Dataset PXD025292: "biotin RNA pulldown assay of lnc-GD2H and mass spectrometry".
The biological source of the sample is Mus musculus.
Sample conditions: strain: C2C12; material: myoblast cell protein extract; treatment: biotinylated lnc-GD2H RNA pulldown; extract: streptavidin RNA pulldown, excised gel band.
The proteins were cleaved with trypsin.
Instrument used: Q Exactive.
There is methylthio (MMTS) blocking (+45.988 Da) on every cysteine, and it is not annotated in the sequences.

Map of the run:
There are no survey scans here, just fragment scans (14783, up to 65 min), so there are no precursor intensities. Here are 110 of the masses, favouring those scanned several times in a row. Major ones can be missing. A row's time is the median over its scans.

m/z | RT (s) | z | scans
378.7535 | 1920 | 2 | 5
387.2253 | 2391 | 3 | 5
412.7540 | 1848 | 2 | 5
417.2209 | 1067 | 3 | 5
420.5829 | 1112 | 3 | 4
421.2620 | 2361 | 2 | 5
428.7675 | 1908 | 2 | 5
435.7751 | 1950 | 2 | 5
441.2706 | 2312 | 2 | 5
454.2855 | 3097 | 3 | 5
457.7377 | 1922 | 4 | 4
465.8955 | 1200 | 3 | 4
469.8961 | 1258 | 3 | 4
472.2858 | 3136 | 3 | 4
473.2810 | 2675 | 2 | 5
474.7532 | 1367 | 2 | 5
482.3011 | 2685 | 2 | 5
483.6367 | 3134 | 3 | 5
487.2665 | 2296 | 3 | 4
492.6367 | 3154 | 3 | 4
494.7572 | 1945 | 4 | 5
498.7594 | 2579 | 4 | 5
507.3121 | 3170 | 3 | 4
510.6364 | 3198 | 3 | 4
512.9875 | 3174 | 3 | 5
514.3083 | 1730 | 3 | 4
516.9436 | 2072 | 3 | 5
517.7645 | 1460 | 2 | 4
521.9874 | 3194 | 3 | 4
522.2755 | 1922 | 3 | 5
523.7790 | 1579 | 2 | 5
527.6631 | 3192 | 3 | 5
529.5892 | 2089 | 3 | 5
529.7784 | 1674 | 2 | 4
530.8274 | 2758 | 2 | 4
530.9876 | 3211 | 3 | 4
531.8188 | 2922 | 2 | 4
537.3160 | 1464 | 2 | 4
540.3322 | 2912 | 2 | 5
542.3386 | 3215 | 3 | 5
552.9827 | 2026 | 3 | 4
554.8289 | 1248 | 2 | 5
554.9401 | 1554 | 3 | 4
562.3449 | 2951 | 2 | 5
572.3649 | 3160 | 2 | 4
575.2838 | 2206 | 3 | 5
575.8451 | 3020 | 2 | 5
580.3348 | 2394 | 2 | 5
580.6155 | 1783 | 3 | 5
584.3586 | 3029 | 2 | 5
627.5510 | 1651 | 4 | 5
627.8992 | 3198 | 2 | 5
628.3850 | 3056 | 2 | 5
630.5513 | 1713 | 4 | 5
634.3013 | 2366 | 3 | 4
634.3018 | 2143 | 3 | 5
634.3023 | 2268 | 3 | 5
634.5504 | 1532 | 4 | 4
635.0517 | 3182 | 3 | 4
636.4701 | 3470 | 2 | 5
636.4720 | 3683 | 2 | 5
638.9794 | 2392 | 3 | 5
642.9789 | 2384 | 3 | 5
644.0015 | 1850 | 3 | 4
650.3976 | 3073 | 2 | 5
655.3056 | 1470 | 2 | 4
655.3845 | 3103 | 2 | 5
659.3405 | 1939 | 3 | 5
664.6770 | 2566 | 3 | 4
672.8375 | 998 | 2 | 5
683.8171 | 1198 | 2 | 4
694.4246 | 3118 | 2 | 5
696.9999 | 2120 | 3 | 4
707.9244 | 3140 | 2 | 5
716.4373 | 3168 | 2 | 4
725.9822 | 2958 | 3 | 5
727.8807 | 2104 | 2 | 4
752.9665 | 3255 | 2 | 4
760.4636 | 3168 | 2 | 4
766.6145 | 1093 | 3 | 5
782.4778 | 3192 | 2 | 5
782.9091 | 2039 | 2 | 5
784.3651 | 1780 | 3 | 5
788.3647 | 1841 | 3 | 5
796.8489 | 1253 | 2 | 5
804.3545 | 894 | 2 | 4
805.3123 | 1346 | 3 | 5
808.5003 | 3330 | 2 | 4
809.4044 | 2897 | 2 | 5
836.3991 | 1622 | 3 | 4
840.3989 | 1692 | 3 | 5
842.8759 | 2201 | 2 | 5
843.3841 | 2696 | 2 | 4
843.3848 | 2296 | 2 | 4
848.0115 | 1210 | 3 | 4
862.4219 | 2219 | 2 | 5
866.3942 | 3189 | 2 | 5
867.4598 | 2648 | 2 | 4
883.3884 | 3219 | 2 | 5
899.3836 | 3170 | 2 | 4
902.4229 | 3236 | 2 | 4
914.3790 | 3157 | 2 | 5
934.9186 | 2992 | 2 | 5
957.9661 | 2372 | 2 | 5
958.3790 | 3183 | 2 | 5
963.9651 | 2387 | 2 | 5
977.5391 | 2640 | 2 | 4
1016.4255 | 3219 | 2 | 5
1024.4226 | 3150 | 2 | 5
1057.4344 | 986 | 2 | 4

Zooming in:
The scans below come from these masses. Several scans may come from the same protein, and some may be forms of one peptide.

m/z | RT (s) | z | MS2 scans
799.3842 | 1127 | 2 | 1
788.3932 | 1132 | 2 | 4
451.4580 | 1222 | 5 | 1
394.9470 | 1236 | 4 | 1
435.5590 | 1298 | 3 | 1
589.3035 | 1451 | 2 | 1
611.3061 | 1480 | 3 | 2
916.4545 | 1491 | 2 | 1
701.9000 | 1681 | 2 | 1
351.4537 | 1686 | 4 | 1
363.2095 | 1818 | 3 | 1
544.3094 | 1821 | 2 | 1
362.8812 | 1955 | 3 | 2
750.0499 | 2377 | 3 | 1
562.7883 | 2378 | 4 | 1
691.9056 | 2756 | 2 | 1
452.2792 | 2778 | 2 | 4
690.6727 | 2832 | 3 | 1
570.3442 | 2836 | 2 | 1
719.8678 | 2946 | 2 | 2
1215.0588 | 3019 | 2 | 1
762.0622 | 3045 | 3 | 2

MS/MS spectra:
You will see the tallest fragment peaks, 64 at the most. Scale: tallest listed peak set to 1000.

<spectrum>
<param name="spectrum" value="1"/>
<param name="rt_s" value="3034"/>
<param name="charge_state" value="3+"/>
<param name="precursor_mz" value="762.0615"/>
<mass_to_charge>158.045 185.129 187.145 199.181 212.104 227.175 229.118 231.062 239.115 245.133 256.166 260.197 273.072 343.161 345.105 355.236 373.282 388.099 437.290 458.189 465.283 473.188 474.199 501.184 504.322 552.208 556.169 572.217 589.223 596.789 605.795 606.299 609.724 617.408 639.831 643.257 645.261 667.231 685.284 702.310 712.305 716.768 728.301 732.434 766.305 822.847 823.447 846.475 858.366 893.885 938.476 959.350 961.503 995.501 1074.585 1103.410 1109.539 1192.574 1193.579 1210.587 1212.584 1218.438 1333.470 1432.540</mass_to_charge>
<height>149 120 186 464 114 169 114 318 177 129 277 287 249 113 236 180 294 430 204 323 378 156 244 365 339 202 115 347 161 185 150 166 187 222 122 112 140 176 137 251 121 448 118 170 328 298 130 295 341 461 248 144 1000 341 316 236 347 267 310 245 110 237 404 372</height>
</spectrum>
Ranking: unassigned

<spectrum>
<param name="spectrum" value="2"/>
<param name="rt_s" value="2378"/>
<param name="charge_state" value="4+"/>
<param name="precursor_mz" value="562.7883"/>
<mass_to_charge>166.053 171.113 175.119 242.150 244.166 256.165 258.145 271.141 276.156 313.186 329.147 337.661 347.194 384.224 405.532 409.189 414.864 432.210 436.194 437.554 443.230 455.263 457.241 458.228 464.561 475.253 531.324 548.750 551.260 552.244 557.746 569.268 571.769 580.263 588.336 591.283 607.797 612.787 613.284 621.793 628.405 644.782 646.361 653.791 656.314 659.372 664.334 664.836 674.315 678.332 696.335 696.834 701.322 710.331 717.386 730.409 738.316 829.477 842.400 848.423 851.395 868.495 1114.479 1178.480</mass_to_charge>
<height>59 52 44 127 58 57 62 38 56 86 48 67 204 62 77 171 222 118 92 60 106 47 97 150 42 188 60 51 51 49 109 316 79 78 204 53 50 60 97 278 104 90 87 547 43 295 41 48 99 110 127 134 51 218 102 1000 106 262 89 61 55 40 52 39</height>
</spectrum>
Ranking:
1. KSTDHPKYSDM(+15.99)IVAAIQAEK - very high
Peak assignments:
mz,ion
171.11,int. VA
242.15,int. IQ
256.17,int. AAI
258.15,y_2-H2O
276.16,y_2
313.19,int. AIQ
329.15,int. QAE
347.19,y_3
384.22,int. AAIQ
432.21,b_4
436.19,b_11^3
457.24,y_4-H2O
458.23,y_4-NH3
475.25,y_4
551.26,b_5-H2O
552.24,b_5-NH3
569.27,b_5
588.34,y_5
644.78,b_11-H2O^2
653.79,b_11^2
659.37,y_6
678.33,y_18^3
701.32,b_12-H2O^2
710.33,b_12^2
730.41,y_7
738.32,int. PKYSDM(+15.99)
829.48,y_8

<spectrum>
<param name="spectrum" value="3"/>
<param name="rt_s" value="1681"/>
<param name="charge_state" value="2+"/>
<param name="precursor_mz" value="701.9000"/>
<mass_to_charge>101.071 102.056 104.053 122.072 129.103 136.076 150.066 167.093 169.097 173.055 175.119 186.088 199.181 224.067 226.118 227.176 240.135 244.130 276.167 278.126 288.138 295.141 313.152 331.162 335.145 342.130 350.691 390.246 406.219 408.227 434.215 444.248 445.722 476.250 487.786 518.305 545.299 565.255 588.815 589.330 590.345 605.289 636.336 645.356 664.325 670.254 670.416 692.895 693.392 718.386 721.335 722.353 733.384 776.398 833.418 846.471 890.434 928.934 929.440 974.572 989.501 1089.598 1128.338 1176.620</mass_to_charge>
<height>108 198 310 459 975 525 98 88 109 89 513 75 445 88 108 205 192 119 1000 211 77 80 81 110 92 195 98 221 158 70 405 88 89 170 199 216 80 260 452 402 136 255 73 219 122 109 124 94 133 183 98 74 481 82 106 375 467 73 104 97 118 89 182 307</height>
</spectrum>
Ranking:
1. LLSDKLKEAETR - very high
Peak assignments:
mz,ion
102.06,imm. E
175.12,y_1
199.18,a_2
227.18,b_2
276.17,y_2
313.15,int. SDK-H2O
331.16,int. SDK
444.25,int. LSDK
476.25,y_4
487.79,y_8^2
545.30,y_9^2
588.82,y_10^2
605.29,y_5
645.36,y_11^2
670.42,b_6
692.90,p-H2O^2
693.39,p-NH3^2
733.38,y_6
846.47,y_7
974.57,y_8
1089.60,y_9
1176.62,y_10

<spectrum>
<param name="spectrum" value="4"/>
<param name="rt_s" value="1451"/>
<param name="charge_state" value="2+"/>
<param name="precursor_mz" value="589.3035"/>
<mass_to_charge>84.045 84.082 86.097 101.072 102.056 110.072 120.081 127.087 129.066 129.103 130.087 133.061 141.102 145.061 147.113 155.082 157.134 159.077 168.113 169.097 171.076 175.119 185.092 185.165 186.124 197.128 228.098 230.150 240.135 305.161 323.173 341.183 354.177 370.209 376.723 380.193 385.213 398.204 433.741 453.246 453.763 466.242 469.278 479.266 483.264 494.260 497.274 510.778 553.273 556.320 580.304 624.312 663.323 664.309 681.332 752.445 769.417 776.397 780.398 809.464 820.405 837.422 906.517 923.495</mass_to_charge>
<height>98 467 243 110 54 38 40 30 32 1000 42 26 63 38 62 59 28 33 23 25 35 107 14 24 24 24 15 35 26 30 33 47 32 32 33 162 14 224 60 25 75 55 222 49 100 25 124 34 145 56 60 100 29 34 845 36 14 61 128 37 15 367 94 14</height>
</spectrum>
Ranking:
1. (-17.03)-QTKGVGASGSFR - very high
Peak assignments:
mz,ion
84.05,a_1
84.08,imm. K-NH3
101.07,imm. Q
120.08,imm. F
129.07,int. GA
145.06,int. SG
159.08,int. AS
175.12,y_1
185.09,a_2
186.12,int. KG
230.15,int. TK
305.16,y_2-NH3
323.17,b_3-H2O
341.18,b_3
370.21,a_4
380.19,b_4-H2O
398.20,b_4
466.24,y_4
469.28,a_5
479.27,b_5-H2O
483.26,y_10^2
497.27,b_5
553.27,y_5
624.31,y_6
663.32,y_7-H2O
664.31,y_7-NH3
681.33,y_7
780.40,y_8
837.42,y_9

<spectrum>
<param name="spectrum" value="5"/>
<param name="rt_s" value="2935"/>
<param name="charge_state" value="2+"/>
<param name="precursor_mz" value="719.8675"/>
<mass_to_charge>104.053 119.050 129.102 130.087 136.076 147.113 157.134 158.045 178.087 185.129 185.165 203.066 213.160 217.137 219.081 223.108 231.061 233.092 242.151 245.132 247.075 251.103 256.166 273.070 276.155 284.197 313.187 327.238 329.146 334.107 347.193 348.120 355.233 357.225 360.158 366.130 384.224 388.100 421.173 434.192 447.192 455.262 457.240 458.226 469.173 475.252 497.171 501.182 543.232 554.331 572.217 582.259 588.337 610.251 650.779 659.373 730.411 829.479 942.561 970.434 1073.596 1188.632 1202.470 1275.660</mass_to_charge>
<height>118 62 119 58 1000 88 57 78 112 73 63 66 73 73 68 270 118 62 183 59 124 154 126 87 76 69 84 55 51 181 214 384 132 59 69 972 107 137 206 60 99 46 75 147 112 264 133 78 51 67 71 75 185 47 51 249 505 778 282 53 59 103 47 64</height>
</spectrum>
Compared with scan 2, this peptide measures about 809.40 Da lighter. Shared peaks include scan 2's y_2, y_3, y_4, y_5, y_6, y_7 and y_8.
Ranking:
1. YSDMIVAAIQAEK - very high
Peak assignments:
mz,ion
104.05,imm. M
129.10,y_1-H2O
130.09,y_1-NH3
136.08,imm. Y
147.11,y_1
157.13,int. AI-CO
185.13,int. AI
185.17,int. IV-CO
203.07,int. SD
213.16,int. IV
217.14,int. MI-CO
219.08,int. DM-CO
223.11,a_2
233.09,b_2-H2O
242.15,int. IQ
245.13,int. MI
247.08,int. DM
251.10,b_2
256.17,int. AAI
276.16,y_2
284.20,int. IVA
313.19,int. AIQ
329.15,int. QAE
334.11,int. SDM
347.19,y_3
348.12,b_3-H2O
355.23,int. IVAA
360.16,int. DMI
366.13,b_3
384.22,int. AAIQ
447.19,int. SDMI
457.24,y_4-H2O
458.23,y_4-NH3
469.17,a_4
475.25,y_4
497.17,b_4
582.26,a_5
588.34,y_5
610.25,b_5
659.37,y_6
730.41,y_7
829.48,y_8
942.56,y_9
1073.60,y_10
1188.63,y_11
1275.66,y_12

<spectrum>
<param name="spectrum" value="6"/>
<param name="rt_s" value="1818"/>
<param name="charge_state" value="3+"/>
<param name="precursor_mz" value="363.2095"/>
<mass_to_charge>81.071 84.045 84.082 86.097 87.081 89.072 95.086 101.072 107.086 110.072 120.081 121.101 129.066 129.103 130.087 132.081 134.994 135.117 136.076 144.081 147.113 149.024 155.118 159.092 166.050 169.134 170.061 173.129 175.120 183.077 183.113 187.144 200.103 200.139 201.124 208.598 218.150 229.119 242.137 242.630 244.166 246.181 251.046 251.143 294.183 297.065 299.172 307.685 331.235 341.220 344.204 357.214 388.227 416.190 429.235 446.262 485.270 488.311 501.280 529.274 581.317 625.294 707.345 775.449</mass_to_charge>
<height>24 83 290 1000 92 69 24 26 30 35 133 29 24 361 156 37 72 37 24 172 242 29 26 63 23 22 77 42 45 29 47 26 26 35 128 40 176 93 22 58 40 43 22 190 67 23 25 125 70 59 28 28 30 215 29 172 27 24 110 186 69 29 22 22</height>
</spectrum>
Ranking:
1. SGRDLIN(+0.98)LAK - very high
Peak assignments:
mz,ion
84.08,imm. K-NH3
86.10,imm. L/I
129.10,y_1-H2O
130.09,y_1-NH3
147.11,y_1
200.14,y_2-H2O
201.12,y_2-NH3
208.60,b_4^2
218.15,y_2
229.12,int. DL
331.24,y_3
416.19,b_4
429.24,y_4-NH3
446.26,y_4
501.28,a_5
529.27,b_5

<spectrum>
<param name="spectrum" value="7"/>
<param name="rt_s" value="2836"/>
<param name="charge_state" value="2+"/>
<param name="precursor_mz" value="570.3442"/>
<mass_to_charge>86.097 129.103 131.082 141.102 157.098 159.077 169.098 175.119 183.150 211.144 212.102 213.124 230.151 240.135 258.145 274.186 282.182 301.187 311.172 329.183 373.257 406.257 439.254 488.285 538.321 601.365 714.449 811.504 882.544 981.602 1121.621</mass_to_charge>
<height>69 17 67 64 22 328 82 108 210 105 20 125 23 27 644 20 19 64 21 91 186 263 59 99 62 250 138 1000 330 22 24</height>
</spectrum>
Ranking:
1. TGVAPIIDVVR - very high
Peak assignments:
mz,ion
86.10,imm. L/I
129.10,int. GV-CO
131.08,a_2
141.10,int. AP-CO
157.10,int. GV
159.08,b_2
169.10,int. AP
175.12,y_1
183.15,int. PI-CO
211.14,int. PI
230.15,a_3
240.14,b_3-H2O
258.15,b_3
274.19,y_2
282.18,int. API
301.19,y_5^2
311.17,b_4-H2O
329.18,b_4
373.26,y_3
406.26,y_7^2
439.25,int. PIID
488.29,y_4
538.32,int. PIIDV
601.37,y_5
714.45,y_6
811.50,y_7
882.54,y_8
981.60,y_9

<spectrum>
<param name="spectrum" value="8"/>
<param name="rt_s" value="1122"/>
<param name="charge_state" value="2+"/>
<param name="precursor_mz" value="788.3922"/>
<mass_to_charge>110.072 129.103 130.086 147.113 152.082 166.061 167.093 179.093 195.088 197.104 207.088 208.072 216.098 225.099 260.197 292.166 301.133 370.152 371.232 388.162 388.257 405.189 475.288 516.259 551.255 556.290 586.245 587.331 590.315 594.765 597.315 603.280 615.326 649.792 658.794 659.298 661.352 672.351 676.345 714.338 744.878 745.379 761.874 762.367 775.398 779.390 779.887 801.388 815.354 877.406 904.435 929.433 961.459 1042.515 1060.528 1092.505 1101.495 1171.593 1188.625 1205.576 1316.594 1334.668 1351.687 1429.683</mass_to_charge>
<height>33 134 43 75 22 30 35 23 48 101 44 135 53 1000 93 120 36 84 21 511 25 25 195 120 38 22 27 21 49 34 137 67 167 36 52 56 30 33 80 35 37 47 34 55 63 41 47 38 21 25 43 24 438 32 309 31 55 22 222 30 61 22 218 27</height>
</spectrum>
Ranking:
1. SHYKVGENADSQIK - very high
Peak assignments:
mz,ion
110.07,imm. H
129.10,y_1-H2O
130.09,y_1-NH3
147.11,y_1
197.10,a_2
207.09,b_2-H2O
216.10,int. SQ
225.10,b_2
260.20,y_2
292.17,int. YK
370.15,b_3-H2O
371.23,y_3-NH3
388.16,b_3
388.26,y_3
475.29,y_4
516.26,b_4
551.26,b_10^2
587.33,a_5
590.32,y_5
594.77,b_11^2
597.32,b_5-H2O
615.33,b_5
649.79,b_12-H2O^2
658.79,b_12^2
659.30,b_12^2 13C
661.35,y_6
672.35,b_6
676.35,y_12^2
744.88,y_13^2
745.38,y_13^2 13C
775.40,y_7
779.39,p-H2O^2
779.89,p-NH3^2
801.39,b_7
904.44,y_8
961.46,y_9
1042.52,y_10-H2O
1060.53,y_10
1101.50,b_10
1171.59,y_11-NH3
1188.63,y_11
1316.59,b_12
1334.67,y_12-NH3
1351.69,y_12
1429.68,b_13

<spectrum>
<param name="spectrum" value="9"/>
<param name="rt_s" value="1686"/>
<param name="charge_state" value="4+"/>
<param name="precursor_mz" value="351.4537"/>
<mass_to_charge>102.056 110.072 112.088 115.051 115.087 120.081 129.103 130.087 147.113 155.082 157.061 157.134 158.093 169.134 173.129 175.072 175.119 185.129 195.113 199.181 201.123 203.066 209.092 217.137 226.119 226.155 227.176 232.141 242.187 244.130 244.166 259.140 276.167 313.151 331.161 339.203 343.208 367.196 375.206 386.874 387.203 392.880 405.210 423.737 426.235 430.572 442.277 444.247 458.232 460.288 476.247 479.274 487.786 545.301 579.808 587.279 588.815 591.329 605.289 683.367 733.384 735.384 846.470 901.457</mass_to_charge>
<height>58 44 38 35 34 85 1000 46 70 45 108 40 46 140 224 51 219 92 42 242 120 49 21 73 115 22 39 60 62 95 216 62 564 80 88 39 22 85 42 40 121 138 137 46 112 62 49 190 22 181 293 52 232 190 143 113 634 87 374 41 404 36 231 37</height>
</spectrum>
The same neutral mass as scan 3, in a different charge state and at about the same time. Shared peaks include scan 3's y_2, y_4, y_5, y_6, y_7, y_8^2, y_9^2 and y_10^2.
Ranking:
1. LLSDKLKEAETR - very high
Peak assignments:
mz,ion
102.06,imm. E
112.09,imm. R-NH3
158.09,y_1-NH3
173.13,int. LS-CO
175.07,int. SD-CO
175.12,y_1
199.18,a_2
201.12,int. LS
203.07,int. SD
227.18,b_2
242.19,int. KL
244.13,int. DK
259.14,y_2-NH3
276.17,y_2
313.15,int. SDK-H2O
331.16,int. SDK
367.20,y_6^2
387.20,y_3-H2O
392.88,y_10^3
405.21,y_3
423.74,y_7^2
430.57,y_11^3
444.25,int. LSDK
458.23,y_4-H2O
476.25,y_4
479.27,y_8-NH3^2
487.79,y_8^2
545.30,y_9^2
579.81,y_10-H2O^2
587.28,y_5-H2O
588.82,y_10^2
605.29,y_5
733.38,y_6
846.47,y_7

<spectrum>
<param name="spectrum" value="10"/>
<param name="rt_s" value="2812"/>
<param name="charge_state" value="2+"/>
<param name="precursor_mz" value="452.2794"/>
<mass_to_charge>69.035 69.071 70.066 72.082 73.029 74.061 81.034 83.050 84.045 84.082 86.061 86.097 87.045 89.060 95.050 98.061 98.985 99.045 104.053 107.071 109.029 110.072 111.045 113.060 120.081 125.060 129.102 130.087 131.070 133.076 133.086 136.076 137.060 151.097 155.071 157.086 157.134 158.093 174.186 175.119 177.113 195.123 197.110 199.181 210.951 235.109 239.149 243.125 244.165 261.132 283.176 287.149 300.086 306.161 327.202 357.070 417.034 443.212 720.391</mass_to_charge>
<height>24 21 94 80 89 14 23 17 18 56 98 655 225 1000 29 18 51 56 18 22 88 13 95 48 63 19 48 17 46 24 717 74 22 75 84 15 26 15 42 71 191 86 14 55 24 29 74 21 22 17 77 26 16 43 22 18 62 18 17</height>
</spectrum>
Ranking: unassigned

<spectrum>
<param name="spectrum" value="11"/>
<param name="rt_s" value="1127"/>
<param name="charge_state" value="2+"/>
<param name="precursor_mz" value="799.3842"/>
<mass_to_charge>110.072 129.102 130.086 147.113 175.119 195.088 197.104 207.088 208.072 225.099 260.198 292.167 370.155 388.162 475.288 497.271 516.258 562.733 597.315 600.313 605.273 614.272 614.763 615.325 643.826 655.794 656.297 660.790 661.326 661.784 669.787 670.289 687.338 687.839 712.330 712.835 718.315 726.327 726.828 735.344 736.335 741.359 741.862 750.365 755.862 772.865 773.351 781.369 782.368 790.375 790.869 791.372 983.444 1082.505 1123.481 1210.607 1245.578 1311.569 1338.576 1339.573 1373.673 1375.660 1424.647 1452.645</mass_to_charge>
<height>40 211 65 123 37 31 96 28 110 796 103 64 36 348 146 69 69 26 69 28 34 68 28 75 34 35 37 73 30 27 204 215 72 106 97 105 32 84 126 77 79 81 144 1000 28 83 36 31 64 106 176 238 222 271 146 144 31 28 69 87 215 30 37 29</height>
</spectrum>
Against scan 8, this peptide measures about 21.98 Da heavier. Recurring here: scan 8's b_2, b_3, b_4, b_5, y_1, y_2 and y_4. Shifted by that mass, divided by the ion's charge: that scan's b_10 to 1123.48, b_12 to 1338.58, b_12^2 to 669.79, y_9 to 983.44, y_10 to 1082.51.
Ranking:
1. SHYKVGENADSQIK and a sodium ion in place of a proton (+21.982 Da), position not fixed by the fragments - high
Peak assignments:
mz,ion
110.07,imm. H
129.10,y_1-H2O
130.09,y_1-NH3
147.11,y_1
197.10,a_2
207.09,b_2-H2O
225.10,b_2
260.20,y_2
292.17,int. YK
370.16,b_3-H2O
388.16,b_3
475.29,y_4
516.26,b_4
597.32,b_5-H2O
615.33,b_5
660.79,b_12-H2O^2
669.79,b_12^2
670.29,b_12^2 13C
687.34,y_12^2
687.84,y_12^2 13C
726.33,b_13^2
726.83,b_13^2 13C
755.86,y_13^2
790.38,p-H2O^2
790.87,p-NH3^2
791.37,p-NH3^2 13C
983.44,y_9
1082.51,y_10
1123.48,b_10
1210.61,y_11
1338.58,b_12
1339.57,b_12 13C
1373.67,y_12

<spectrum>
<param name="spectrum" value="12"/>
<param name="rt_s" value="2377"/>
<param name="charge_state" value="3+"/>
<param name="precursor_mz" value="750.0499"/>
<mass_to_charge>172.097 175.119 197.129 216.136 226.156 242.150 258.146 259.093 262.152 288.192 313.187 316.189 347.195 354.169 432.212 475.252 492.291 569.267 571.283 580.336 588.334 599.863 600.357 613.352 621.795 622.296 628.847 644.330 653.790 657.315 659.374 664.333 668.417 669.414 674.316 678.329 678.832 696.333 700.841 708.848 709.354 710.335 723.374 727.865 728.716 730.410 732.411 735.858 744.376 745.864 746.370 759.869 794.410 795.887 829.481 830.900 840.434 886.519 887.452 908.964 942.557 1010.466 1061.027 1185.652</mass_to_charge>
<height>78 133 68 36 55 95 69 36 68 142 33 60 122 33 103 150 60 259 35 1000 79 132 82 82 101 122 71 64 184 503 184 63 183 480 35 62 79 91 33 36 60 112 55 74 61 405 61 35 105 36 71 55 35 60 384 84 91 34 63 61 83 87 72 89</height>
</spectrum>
The same neutral mass as scan 2, at another charge and at about the same time. Recurring here: that scan's b_11^2, b_12^2, y_3, y_4, y_5, y_6, y_7 and y_8.
Ranking:
1. KSTDHPKYSDM(+15.99)IVAAIQAEK - very high
Peak assignments:
mz,ion
216.14,b_2
242.15,int. VAA
258.15,y_2-H2O
313.19,int. AIQ
347.20,y_3
432.21,b_4
475.25,y_4
569.27,b_5
588.33,y_5
653.79,b_11^2
659.37,y_6
710.34,b_12^2
727.87,y_13^2
728.72,p-CH4SO^3
730.41,y_7
744.38,p-NH3^3
759.87,b_13^2
794.41,b_7
829.48,y_8
830.90,b_15^2
840.43,y_15^2
887.45,b_16^2
908.96,y_16^2
942.56,y_9

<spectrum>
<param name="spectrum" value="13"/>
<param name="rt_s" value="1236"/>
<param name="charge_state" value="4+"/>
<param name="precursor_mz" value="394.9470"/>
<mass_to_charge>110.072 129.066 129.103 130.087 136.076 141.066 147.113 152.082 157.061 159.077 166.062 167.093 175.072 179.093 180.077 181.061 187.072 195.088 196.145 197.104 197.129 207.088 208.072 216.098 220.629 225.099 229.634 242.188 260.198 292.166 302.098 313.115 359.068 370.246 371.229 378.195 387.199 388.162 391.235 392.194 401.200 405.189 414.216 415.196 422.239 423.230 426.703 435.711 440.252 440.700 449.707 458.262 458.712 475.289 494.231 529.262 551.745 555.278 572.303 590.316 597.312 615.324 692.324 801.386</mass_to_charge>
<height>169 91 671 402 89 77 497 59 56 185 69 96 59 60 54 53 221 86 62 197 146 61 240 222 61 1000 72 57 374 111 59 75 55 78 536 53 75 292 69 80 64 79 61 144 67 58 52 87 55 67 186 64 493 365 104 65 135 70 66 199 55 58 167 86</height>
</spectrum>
Against scan 8, this peptide measures about 0.99 Da heavier. Shared peaks include scan 8's b_2, b_3, b_5, b_7, y_1, y_2, y_4 and y_5. Shifted by that mass, divided by the ion's charge: scan 8's b_10^2 to 551.75.
Ranking:
1. SHYKVGEN(+0.98)ADSQIK - very high
Peak assignments:
mz,ion
110.07,imm. H
129.10,y_1-H2O
130.09,y_1-NH3
136.08,imm. Y
147.11,y_1
159.08,int. GE-CO
187.07,int. GE
197.10,a_2
207.09,b_2-H2O
216.10,int. SQ
225.10,b_2
229.63,y_4-NH3^2
242.19,y_2-H2O
260.20,y_2
292.17,int. YK
302.10,int. GEN(+0.98)
370.25,y_3-H2O
371.23,y_3-NH3
388.16,b_3
391.24,int. YKV
392.19,b_7-H2O^2
401.20,b_7^2
449.71,b_8-H2O^2
458.26,y_4-NH3
458.71,b_8^2
475.29,y_4
494.23,b_9^2
551.75,b_10^2
572.30,y_5-H2O
590.32,y_5
597.31,b_5-H2O
615.32,b_5
801.39,b_7

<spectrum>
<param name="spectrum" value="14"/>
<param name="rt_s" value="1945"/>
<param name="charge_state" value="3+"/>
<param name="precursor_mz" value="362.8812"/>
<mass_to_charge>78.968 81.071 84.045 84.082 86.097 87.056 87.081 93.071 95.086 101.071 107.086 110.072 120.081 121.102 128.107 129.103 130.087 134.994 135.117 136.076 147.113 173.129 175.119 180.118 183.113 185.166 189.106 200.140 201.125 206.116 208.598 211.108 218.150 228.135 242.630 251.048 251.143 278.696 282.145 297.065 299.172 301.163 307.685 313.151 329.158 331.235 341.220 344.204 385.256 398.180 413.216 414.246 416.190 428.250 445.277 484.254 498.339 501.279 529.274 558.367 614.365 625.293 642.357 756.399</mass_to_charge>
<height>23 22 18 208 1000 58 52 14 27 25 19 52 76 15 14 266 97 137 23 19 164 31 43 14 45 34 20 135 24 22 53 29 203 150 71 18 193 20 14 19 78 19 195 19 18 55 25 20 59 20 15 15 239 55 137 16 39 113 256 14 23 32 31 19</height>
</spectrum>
Against scan 6, this peptide measures about 0.98 Da lighter. The peaks in common include scan 6's b_4, b_4^2, b_5, y_1, y_2 and y_3. Moved by the same mass: scan 6's y_4 to 445.28.
Ranking:
1. SGRDLINLAK - very high
Peak assignments:
mz,ion
84.08,imm. K-NH3
86.10,imm. L/I
87.06,imm. N
129.10,y_1-H2O
130.09,y_1-NH3
147.11,y_1
200.14,y_2-H2O
201.13,y_2-NH3
208.60,b_4^2
218.15,y_2
228.14,int. IN
299.17,int. NLA
301.16,b_3
329.16,int. GRD
331.24,y_3
341.22,int. LIN
398.18,b_4-H2O
416.19,b_4
428.25,y_4-NH3
445.28,y_4
501.28,a_5
529.27,b_5
558.37,y_5
614.37,a_6
642.36,b_6
756.40,b_7

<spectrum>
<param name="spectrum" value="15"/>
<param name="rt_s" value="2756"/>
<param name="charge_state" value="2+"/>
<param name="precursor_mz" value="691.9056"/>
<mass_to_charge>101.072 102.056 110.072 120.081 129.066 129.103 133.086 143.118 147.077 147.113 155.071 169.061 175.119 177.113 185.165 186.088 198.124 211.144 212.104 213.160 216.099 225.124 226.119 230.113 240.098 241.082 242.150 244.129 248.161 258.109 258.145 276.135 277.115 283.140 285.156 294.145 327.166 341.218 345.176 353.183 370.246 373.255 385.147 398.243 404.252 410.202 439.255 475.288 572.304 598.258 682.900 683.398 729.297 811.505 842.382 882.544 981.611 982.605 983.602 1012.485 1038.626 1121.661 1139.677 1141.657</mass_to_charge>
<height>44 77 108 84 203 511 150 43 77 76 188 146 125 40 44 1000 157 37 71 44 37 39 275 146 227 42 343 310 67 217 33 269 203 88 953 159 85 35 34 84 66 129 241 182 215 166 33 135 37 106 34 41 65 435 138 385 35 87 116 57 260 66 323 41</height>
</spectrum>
Relative to scan 7, the neutral mass is about 243.12 Da heavier. The peaks in common include scan 7's y_1, y_3, y_7, y_8 and y_9. Shifted by that mass: scan 7's b_4 to 572.30 (b_6 here).
Ranking:
1. N(+0.98)KTGVAPIIDVVR - very high
Peak assignments:
mz,ion
175.12,y_1
226.12,b_2-H2O
244.13,b_2
258.15,int. TGV
327.17,b_3-H2O
345.18,b_3
373.26,y_3
439.26,int. PIID
572.30,b_6
682.90,p-H2O^2
683.40,p-H2O^2 13C
811.51,y_7
882.54,y_8
981.61,y_9
1038.63,y_10
1121.66,y_11-H2O
1139.68,y_11

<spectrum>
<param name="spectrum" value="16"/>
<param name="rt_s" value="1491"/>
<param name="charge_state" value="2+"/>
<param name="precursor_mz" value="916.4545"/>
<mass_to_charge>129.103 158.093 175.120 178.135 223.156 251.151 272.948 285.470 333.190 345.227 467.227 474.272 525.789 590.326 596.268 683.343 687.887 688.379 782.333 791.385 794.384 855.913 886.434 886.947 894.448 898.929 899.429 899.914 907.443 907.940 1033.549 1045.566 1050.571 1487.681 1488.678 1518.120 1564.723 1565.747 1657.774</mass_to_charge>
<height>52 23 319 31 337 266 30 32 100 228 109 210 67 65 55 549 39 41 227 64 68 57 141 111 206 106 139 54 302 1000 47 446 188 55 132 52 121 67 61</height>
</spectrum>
Ranking:
1. HITDEADRKYEEVAR - very high
Peak assignments:
mz,ion
158.09,y_1-NH3
175.12,y_1
223.16,a_2
251.15,b_2
345.23,y_3
467.23,b_4
474.27,y_4
525.79,y_8^2
596.27,b_5
683.34,y_11^2
782.33,b_7
791.39,y_13^2
907.44,p-H2O^2
907.94,p-NH3^2
1033.55,y_8-NH3
1050.57,y_8
1487.68,b_12
1564.72,y_13-NH3
1657.77,b_14

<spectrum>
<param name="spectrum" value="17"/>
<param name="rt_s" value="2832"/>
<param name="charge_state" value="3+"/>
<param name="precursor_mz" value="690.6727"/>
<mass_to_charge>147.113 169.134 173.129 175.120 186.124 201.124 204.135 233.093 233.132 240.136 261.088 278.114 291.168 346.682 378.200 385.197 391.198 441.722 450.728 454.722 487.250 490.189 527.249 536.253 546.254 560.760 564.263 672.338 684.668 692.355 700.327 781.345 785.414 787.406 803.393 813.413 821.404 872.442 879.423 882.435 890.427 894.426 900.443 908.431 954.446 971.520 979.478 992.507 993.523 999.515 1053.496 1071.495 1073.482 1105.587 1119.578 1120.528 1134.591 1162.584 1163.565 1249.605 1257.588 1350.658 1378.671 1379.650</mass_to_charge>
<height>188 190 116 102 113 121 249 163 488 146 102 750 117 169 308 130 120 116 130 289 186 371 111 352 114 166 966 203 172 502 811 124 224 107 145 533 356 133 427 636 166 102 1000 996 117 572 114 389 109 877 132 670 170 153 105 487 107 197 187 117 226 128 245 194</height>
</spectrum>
Ranking:
1. (+42.01)-ACARPLISVYSEKGESSGK - very high
Peak assignments:
mz,ion
147.11,y_1
173.13,int. IS-CO
186.12,y_2-H2O
201.12,int. IS
204.14,y_2
291.17,y_3
346.68,y_7^2
378.20,y_4
441.72,b_8-H2O^2
450.73,b_8^2
454.72,y_9^2
490.19,b_4
527.25,y_10-H2O^2
536.25,y_10^2
546.25,y_6-H2O
564.26,y_6
672.34,a_6
684.67,p-H2O^3
692.36,y_7
700.33,b_6
785.41,a_7
803.39,y_8-H2O
813.41,b_7
821.40,y_8
882.44,b_8-H2O
890.43,b_16^2
900.44,b_8
908.43,y_9
971.52,a_9
999.52,b_9
1053.50,y_10-H2O
1071.50,y_10
1162.58,b_10
1249.61,b_11
1257.59,y_12
1350.66,a_12
1378.67,b_12

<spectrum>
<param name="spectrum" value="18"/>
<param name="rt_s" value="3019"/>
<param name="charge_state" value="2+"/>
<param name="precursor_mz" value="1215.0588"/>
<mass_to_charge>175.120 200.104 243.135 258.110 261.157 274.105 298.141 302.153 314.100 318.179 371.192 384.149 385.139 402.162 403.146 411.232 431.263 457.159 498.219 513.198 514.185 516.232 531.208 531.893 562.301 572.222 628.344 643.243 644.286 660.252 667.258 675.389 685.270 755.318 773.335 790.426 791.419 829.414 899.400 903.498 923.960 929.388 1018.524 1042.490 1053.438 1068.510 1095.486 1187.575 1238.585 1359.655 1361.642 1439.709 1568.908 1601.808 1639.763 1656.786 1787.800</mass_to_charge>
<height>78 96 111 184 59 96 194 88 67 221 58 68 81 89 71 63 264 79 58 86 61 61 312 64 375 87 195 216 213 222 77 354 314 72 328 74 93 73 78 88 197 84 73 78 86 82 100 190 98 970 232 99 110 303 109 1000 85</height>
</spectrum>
Ranking:
1. IESDAQEPAEPEDDLDIMLGNK - very high
Peak assignments:
mz,ion
200.10,int. AQ
243.14,b_2
258.11,int. QE
261.16,y_2
274.11,int. SDA
298.14,int. EPA
302.15,int. MLG
318.18,y_3
402.16,int. SDAQ
403.15,int. ESDA
431.26,y_4
457.16,int. PEDD
498.22,b_5-H2O
516.23,b_5
562.30,y_5
644.29,b_6
675.39,y_6
685.27,int. PEDDLD
755.32,b_7-H2O
773.34,b_7
903.50,y_8
1018.52,y_9
1053.44,b_10-NH3
1359.66,y_12
1639.76,y_15-NH3
1656.79,y_15

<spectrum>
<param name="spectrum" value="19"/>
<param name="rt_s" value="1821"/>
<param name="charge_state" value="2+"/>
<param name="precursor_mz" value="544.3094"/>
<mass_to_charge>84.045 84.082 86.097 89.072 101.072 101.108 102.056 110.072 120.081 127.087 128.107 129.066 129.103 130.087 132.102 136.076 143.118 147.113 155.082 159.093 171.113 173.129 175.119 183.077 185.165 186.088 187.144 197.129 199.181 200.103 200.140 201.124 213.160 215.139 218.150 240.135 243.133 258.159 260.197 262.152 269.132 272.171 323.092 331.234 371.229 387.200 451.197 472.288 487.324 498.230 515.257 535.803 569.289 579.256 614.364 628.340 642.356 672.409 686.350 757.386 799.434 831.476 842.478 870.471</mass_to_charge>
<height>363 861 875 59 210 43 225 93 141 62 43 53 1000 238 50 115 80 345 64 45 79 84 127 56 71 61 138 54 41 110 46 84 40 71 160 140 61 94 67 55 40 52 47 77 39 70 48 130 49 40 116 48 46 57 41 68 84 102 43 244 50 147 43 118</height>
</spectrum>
The same neutral mass as scan 6, at another charge and at about the same time. Shared peaks include scan 6's y_1, y_2 and y_3.
Ranking:
1. SGRDLIN(+0.98)LAK - very high
Peak assignments:
mz,ion
84.08,imm. K-NH3
86.10,imm. L/I
101.11,imm. K
129.10,y_1-H2O
130.09,y_1-NH3
147.11,y_1
200.14,y_2-H2O
201.12,y_2-NH3
218.15,y_2
331.23,y_3
472.29,y_8^2
535.80,p-NH3^2
614.36,a_6
642.36,b_6
757.39,b_7
842.48,a_8
870.47,b_8

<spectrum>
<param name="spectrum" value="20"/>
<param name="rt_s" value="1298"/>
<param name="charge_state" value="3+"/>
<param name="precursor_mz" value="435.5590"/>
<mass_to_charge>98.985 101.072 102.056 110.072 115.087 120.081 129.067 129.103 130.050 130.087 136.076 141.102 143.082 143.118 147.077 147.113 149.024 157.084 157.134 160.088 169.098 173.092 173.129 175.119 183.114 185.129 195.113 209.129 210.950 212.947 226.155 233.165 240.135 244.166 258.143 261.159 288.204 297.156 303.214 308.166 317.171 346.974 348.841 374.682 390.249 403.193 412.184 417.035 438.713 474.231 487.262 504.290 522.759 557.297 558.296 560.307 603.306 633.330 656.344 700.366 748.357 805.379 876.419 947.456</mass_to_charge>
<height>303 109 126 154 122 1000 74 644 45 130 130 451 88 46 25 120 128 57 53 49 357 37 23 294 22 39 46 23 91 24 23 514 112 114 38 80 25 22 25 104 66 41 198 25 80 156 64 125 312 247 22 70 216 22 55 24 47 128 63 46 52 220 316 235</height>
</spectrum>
Ranking:
1. FLPAAGDENSKR - very high
Peak assignments:
mz,ion
101.07,int. AG-CO
102.06,imm. E
115.09,int. AA-CO
120.08,imm. F
129.07,int. AG
141.10,int. PA-CO
143.08,int. AA
169.10,int. PA
175.12,y_1
233.17,a_2
240.14,int. PAA
261.16,b_2
297.16,int. PAAG
303.21,y_2
308.17,y_5-H2O^2
317.17,y_5^2
348.84,y_10^3
374.68,y_6^2
390.25,y_3
403.19,y_7^2
412.18,int. PAAGD
438.71,y_8^2
474.23,y_9^2
487.26,y_4-NH3
504.29,y_4
522.76,y_10^2
633.33,y_5
748.36,y_6
805.38,y_7
876.42,y_8
947.46,y_9

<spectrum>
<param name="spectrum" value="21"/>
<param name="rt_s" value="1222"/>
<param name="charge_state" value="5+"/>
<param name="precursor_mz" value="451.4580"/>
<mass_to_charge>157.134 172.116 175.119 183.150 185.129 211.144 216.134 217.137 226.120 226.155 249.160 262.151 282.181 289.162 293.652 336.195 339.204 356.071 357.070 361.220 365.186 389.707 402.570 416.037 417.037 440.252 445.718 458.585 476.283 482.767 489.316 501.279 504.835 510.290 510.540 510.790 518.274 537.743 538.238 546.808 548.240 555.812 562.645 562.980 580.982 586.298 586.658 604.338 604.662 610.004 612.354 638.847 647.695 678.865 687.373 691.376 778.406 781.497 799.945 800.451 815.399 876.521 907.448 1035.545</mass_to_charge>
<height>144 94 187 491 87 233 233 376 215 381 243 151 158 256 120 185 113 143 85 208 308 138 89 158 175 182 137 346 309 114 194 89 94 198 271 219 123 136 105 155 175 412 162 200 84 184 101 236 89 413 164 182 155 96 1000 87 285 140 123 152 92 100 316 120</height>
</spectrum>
Ranking:
1. SKPLAASPKPGALKESSDKVSR - very high
Peak assignments:
mz,ion
157.13,int. LA-CO
175.12,y_1
183.15,int. PL-CO
185.13,int. LA
211.14,int. PL
216.13,b_2
226.12,int. PGA
226.16,int. KP
249.16,b_5^2
262.15,y_2
282.18,int. PLA
339.20,int. PGAL
361.22,y_3
389.71,y_7^2
440.25,int. PLAAS
445.72,y_8-NH3^2
458.59,y_13^3
489.32,y_4
501.28,y_14^3
518.27,y_9^2
562.65,y_16^3
562.98,y_16^3 13C
604.34,y_5
610.00,y_18^3
638.85,y_12^2
647.70,y_19^3
678.87,y_13-NH3^2
687.37,y_13^2
691.38,y_6
778.41,y_7
799.95,y_15^2
800.45,y_15^2 13C
907.45,y_8
1035.55,y_9

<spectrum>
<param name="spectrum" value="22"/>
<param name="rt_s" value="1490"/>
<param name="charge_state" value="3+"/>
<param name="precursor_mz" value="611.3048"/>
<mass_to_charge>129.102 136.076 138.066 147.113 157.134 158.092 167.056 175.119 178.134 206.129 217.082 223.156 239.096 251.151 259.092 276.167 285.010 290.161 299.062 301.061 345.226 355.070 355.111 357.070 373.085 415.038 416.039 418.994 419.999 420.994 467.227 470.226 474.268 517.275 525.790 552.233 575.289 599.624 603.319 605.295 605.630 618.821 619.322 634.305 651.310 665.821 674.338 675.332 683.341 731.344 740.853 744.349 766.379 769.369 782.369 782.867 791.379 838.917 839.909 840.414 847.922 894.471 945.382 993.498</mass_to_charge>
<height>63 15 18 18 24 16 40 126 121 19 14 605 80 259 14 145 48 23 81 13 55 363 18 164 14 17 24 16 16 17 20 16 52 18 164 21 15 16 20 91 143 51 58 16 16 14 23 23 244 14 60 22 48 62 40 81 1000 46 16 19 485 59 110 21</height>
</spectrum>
The same neutral mass as scan 16, at another charge and at about the same time. Recurring here: scan 16's b_2, b_4, y_1, y_3, y_4, y_8^2, y_11^2 and y_13^2.
Ranking:
1. HITDEADRKYEEVAR - very high
Peak assignments:
mz,ion
136.08,imm. Y
158.09,y_1-NH3
175.12,y_1
217.08,int. TD
223.16,a_2
251.15,b_2
259.09,int. EE
345.23,y_3
467.23,b_4
474.27,y_4
517.28,y_8-NH3^2
525.79,y_8^2
605.30,p-H2O^3
605.63,p-NH3^3
618.82,y_10^2
619.32,y_10^2 13C
674.34,y_11-H2O^2
683.34,y_11^2
740.85,y_12^2
744.35,b_12^2
766.38,y_6
782.37,y_13-H2O^2
782.87,y_13-NH3^2
791.38,y_13^2
838.92,y_14-H2O^2
847.92,y_14^2
894.47,y_7

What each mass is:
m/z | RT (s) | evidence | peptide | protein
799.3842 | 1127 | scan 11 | SHYKVGENADSQIK plus a sodium ion in place of a proton (+21.982 Da), site not determined | H1-0
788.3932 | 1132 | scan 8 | SHYKVGENADSQIK | H1-0
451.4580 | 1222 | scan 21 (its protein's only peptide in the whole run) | SKPLAASPKPGALKESSDKVSR | Map1b (rests on one peptide)
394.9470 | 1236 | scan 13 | SHYKVGEN(+0.98)ADSQIK | H1-0
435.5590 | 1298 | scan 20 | FLPAAGDENSKR | Nop2
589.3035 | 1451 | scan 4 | (-17.03)-QTKGVGASGSFR | H1-0
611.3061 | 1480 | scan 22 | HITDEADRKYEEVAR | Tpm4
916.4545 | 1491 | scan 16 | HITDEADRKYEEVAR | Tpm4
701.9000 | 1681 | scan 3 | LLSDKLKEAETR | Tpm4
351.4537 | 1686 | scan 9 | LLSDKLKEAETR | Tpm4
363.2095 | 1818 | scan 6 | SGRDLIN(+0.98)LAK | Fbl
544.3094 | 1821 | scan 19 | SGRDLIN(+0.98)LAK | Fbl
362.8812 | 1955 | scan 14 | SGRDLINLAK | Fbl
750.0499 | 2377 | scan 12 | KSTDHPKYSDM(+15.99)IVAAIQAEK | H1-0
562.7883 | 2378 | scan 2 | KSTDHPKYSDM(+15.99)IVAAIQAEK | H1-0
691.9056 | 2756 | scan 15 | N(+0.98)KTGVAPIIDVVR | Rpl27a
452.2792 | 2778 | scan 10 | no label | -
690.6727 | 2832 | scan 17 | (+42.01)-ACARPLISVYSEKGESSGK | Rpl4
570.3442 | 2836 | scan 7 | TGVAPIIDVVR | Rpl27a
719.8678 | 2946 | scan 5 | YSDMIVAAIQAEK | H1-0
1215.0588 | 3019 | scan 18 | IESDAQEPAEPEDDLDIMLGNK | Eif2s2
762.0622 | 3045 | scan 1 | no label | -

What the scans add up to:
- Scans 2, 4, 5, 8, 11, 12 and 13: 4 peptides of Histone H1.0 (H1-0, P10922). These scans cover residues 21-40, 56-69 and 83-94 of its 194 residues.
- Scans 3, 9, 16 and 22: 2 peptides of Tropomyosin alpha-4 chain (Tpm4, Q6IRU2). These scans cover residues 117-131 and 191-202 of its 248 residues.
- Scans 7 and 15: 2 peptides of Large ribosomal subunit protein uL15 (Rpl27a, P14115). These scans cover residues 93-105 of its 148 residues.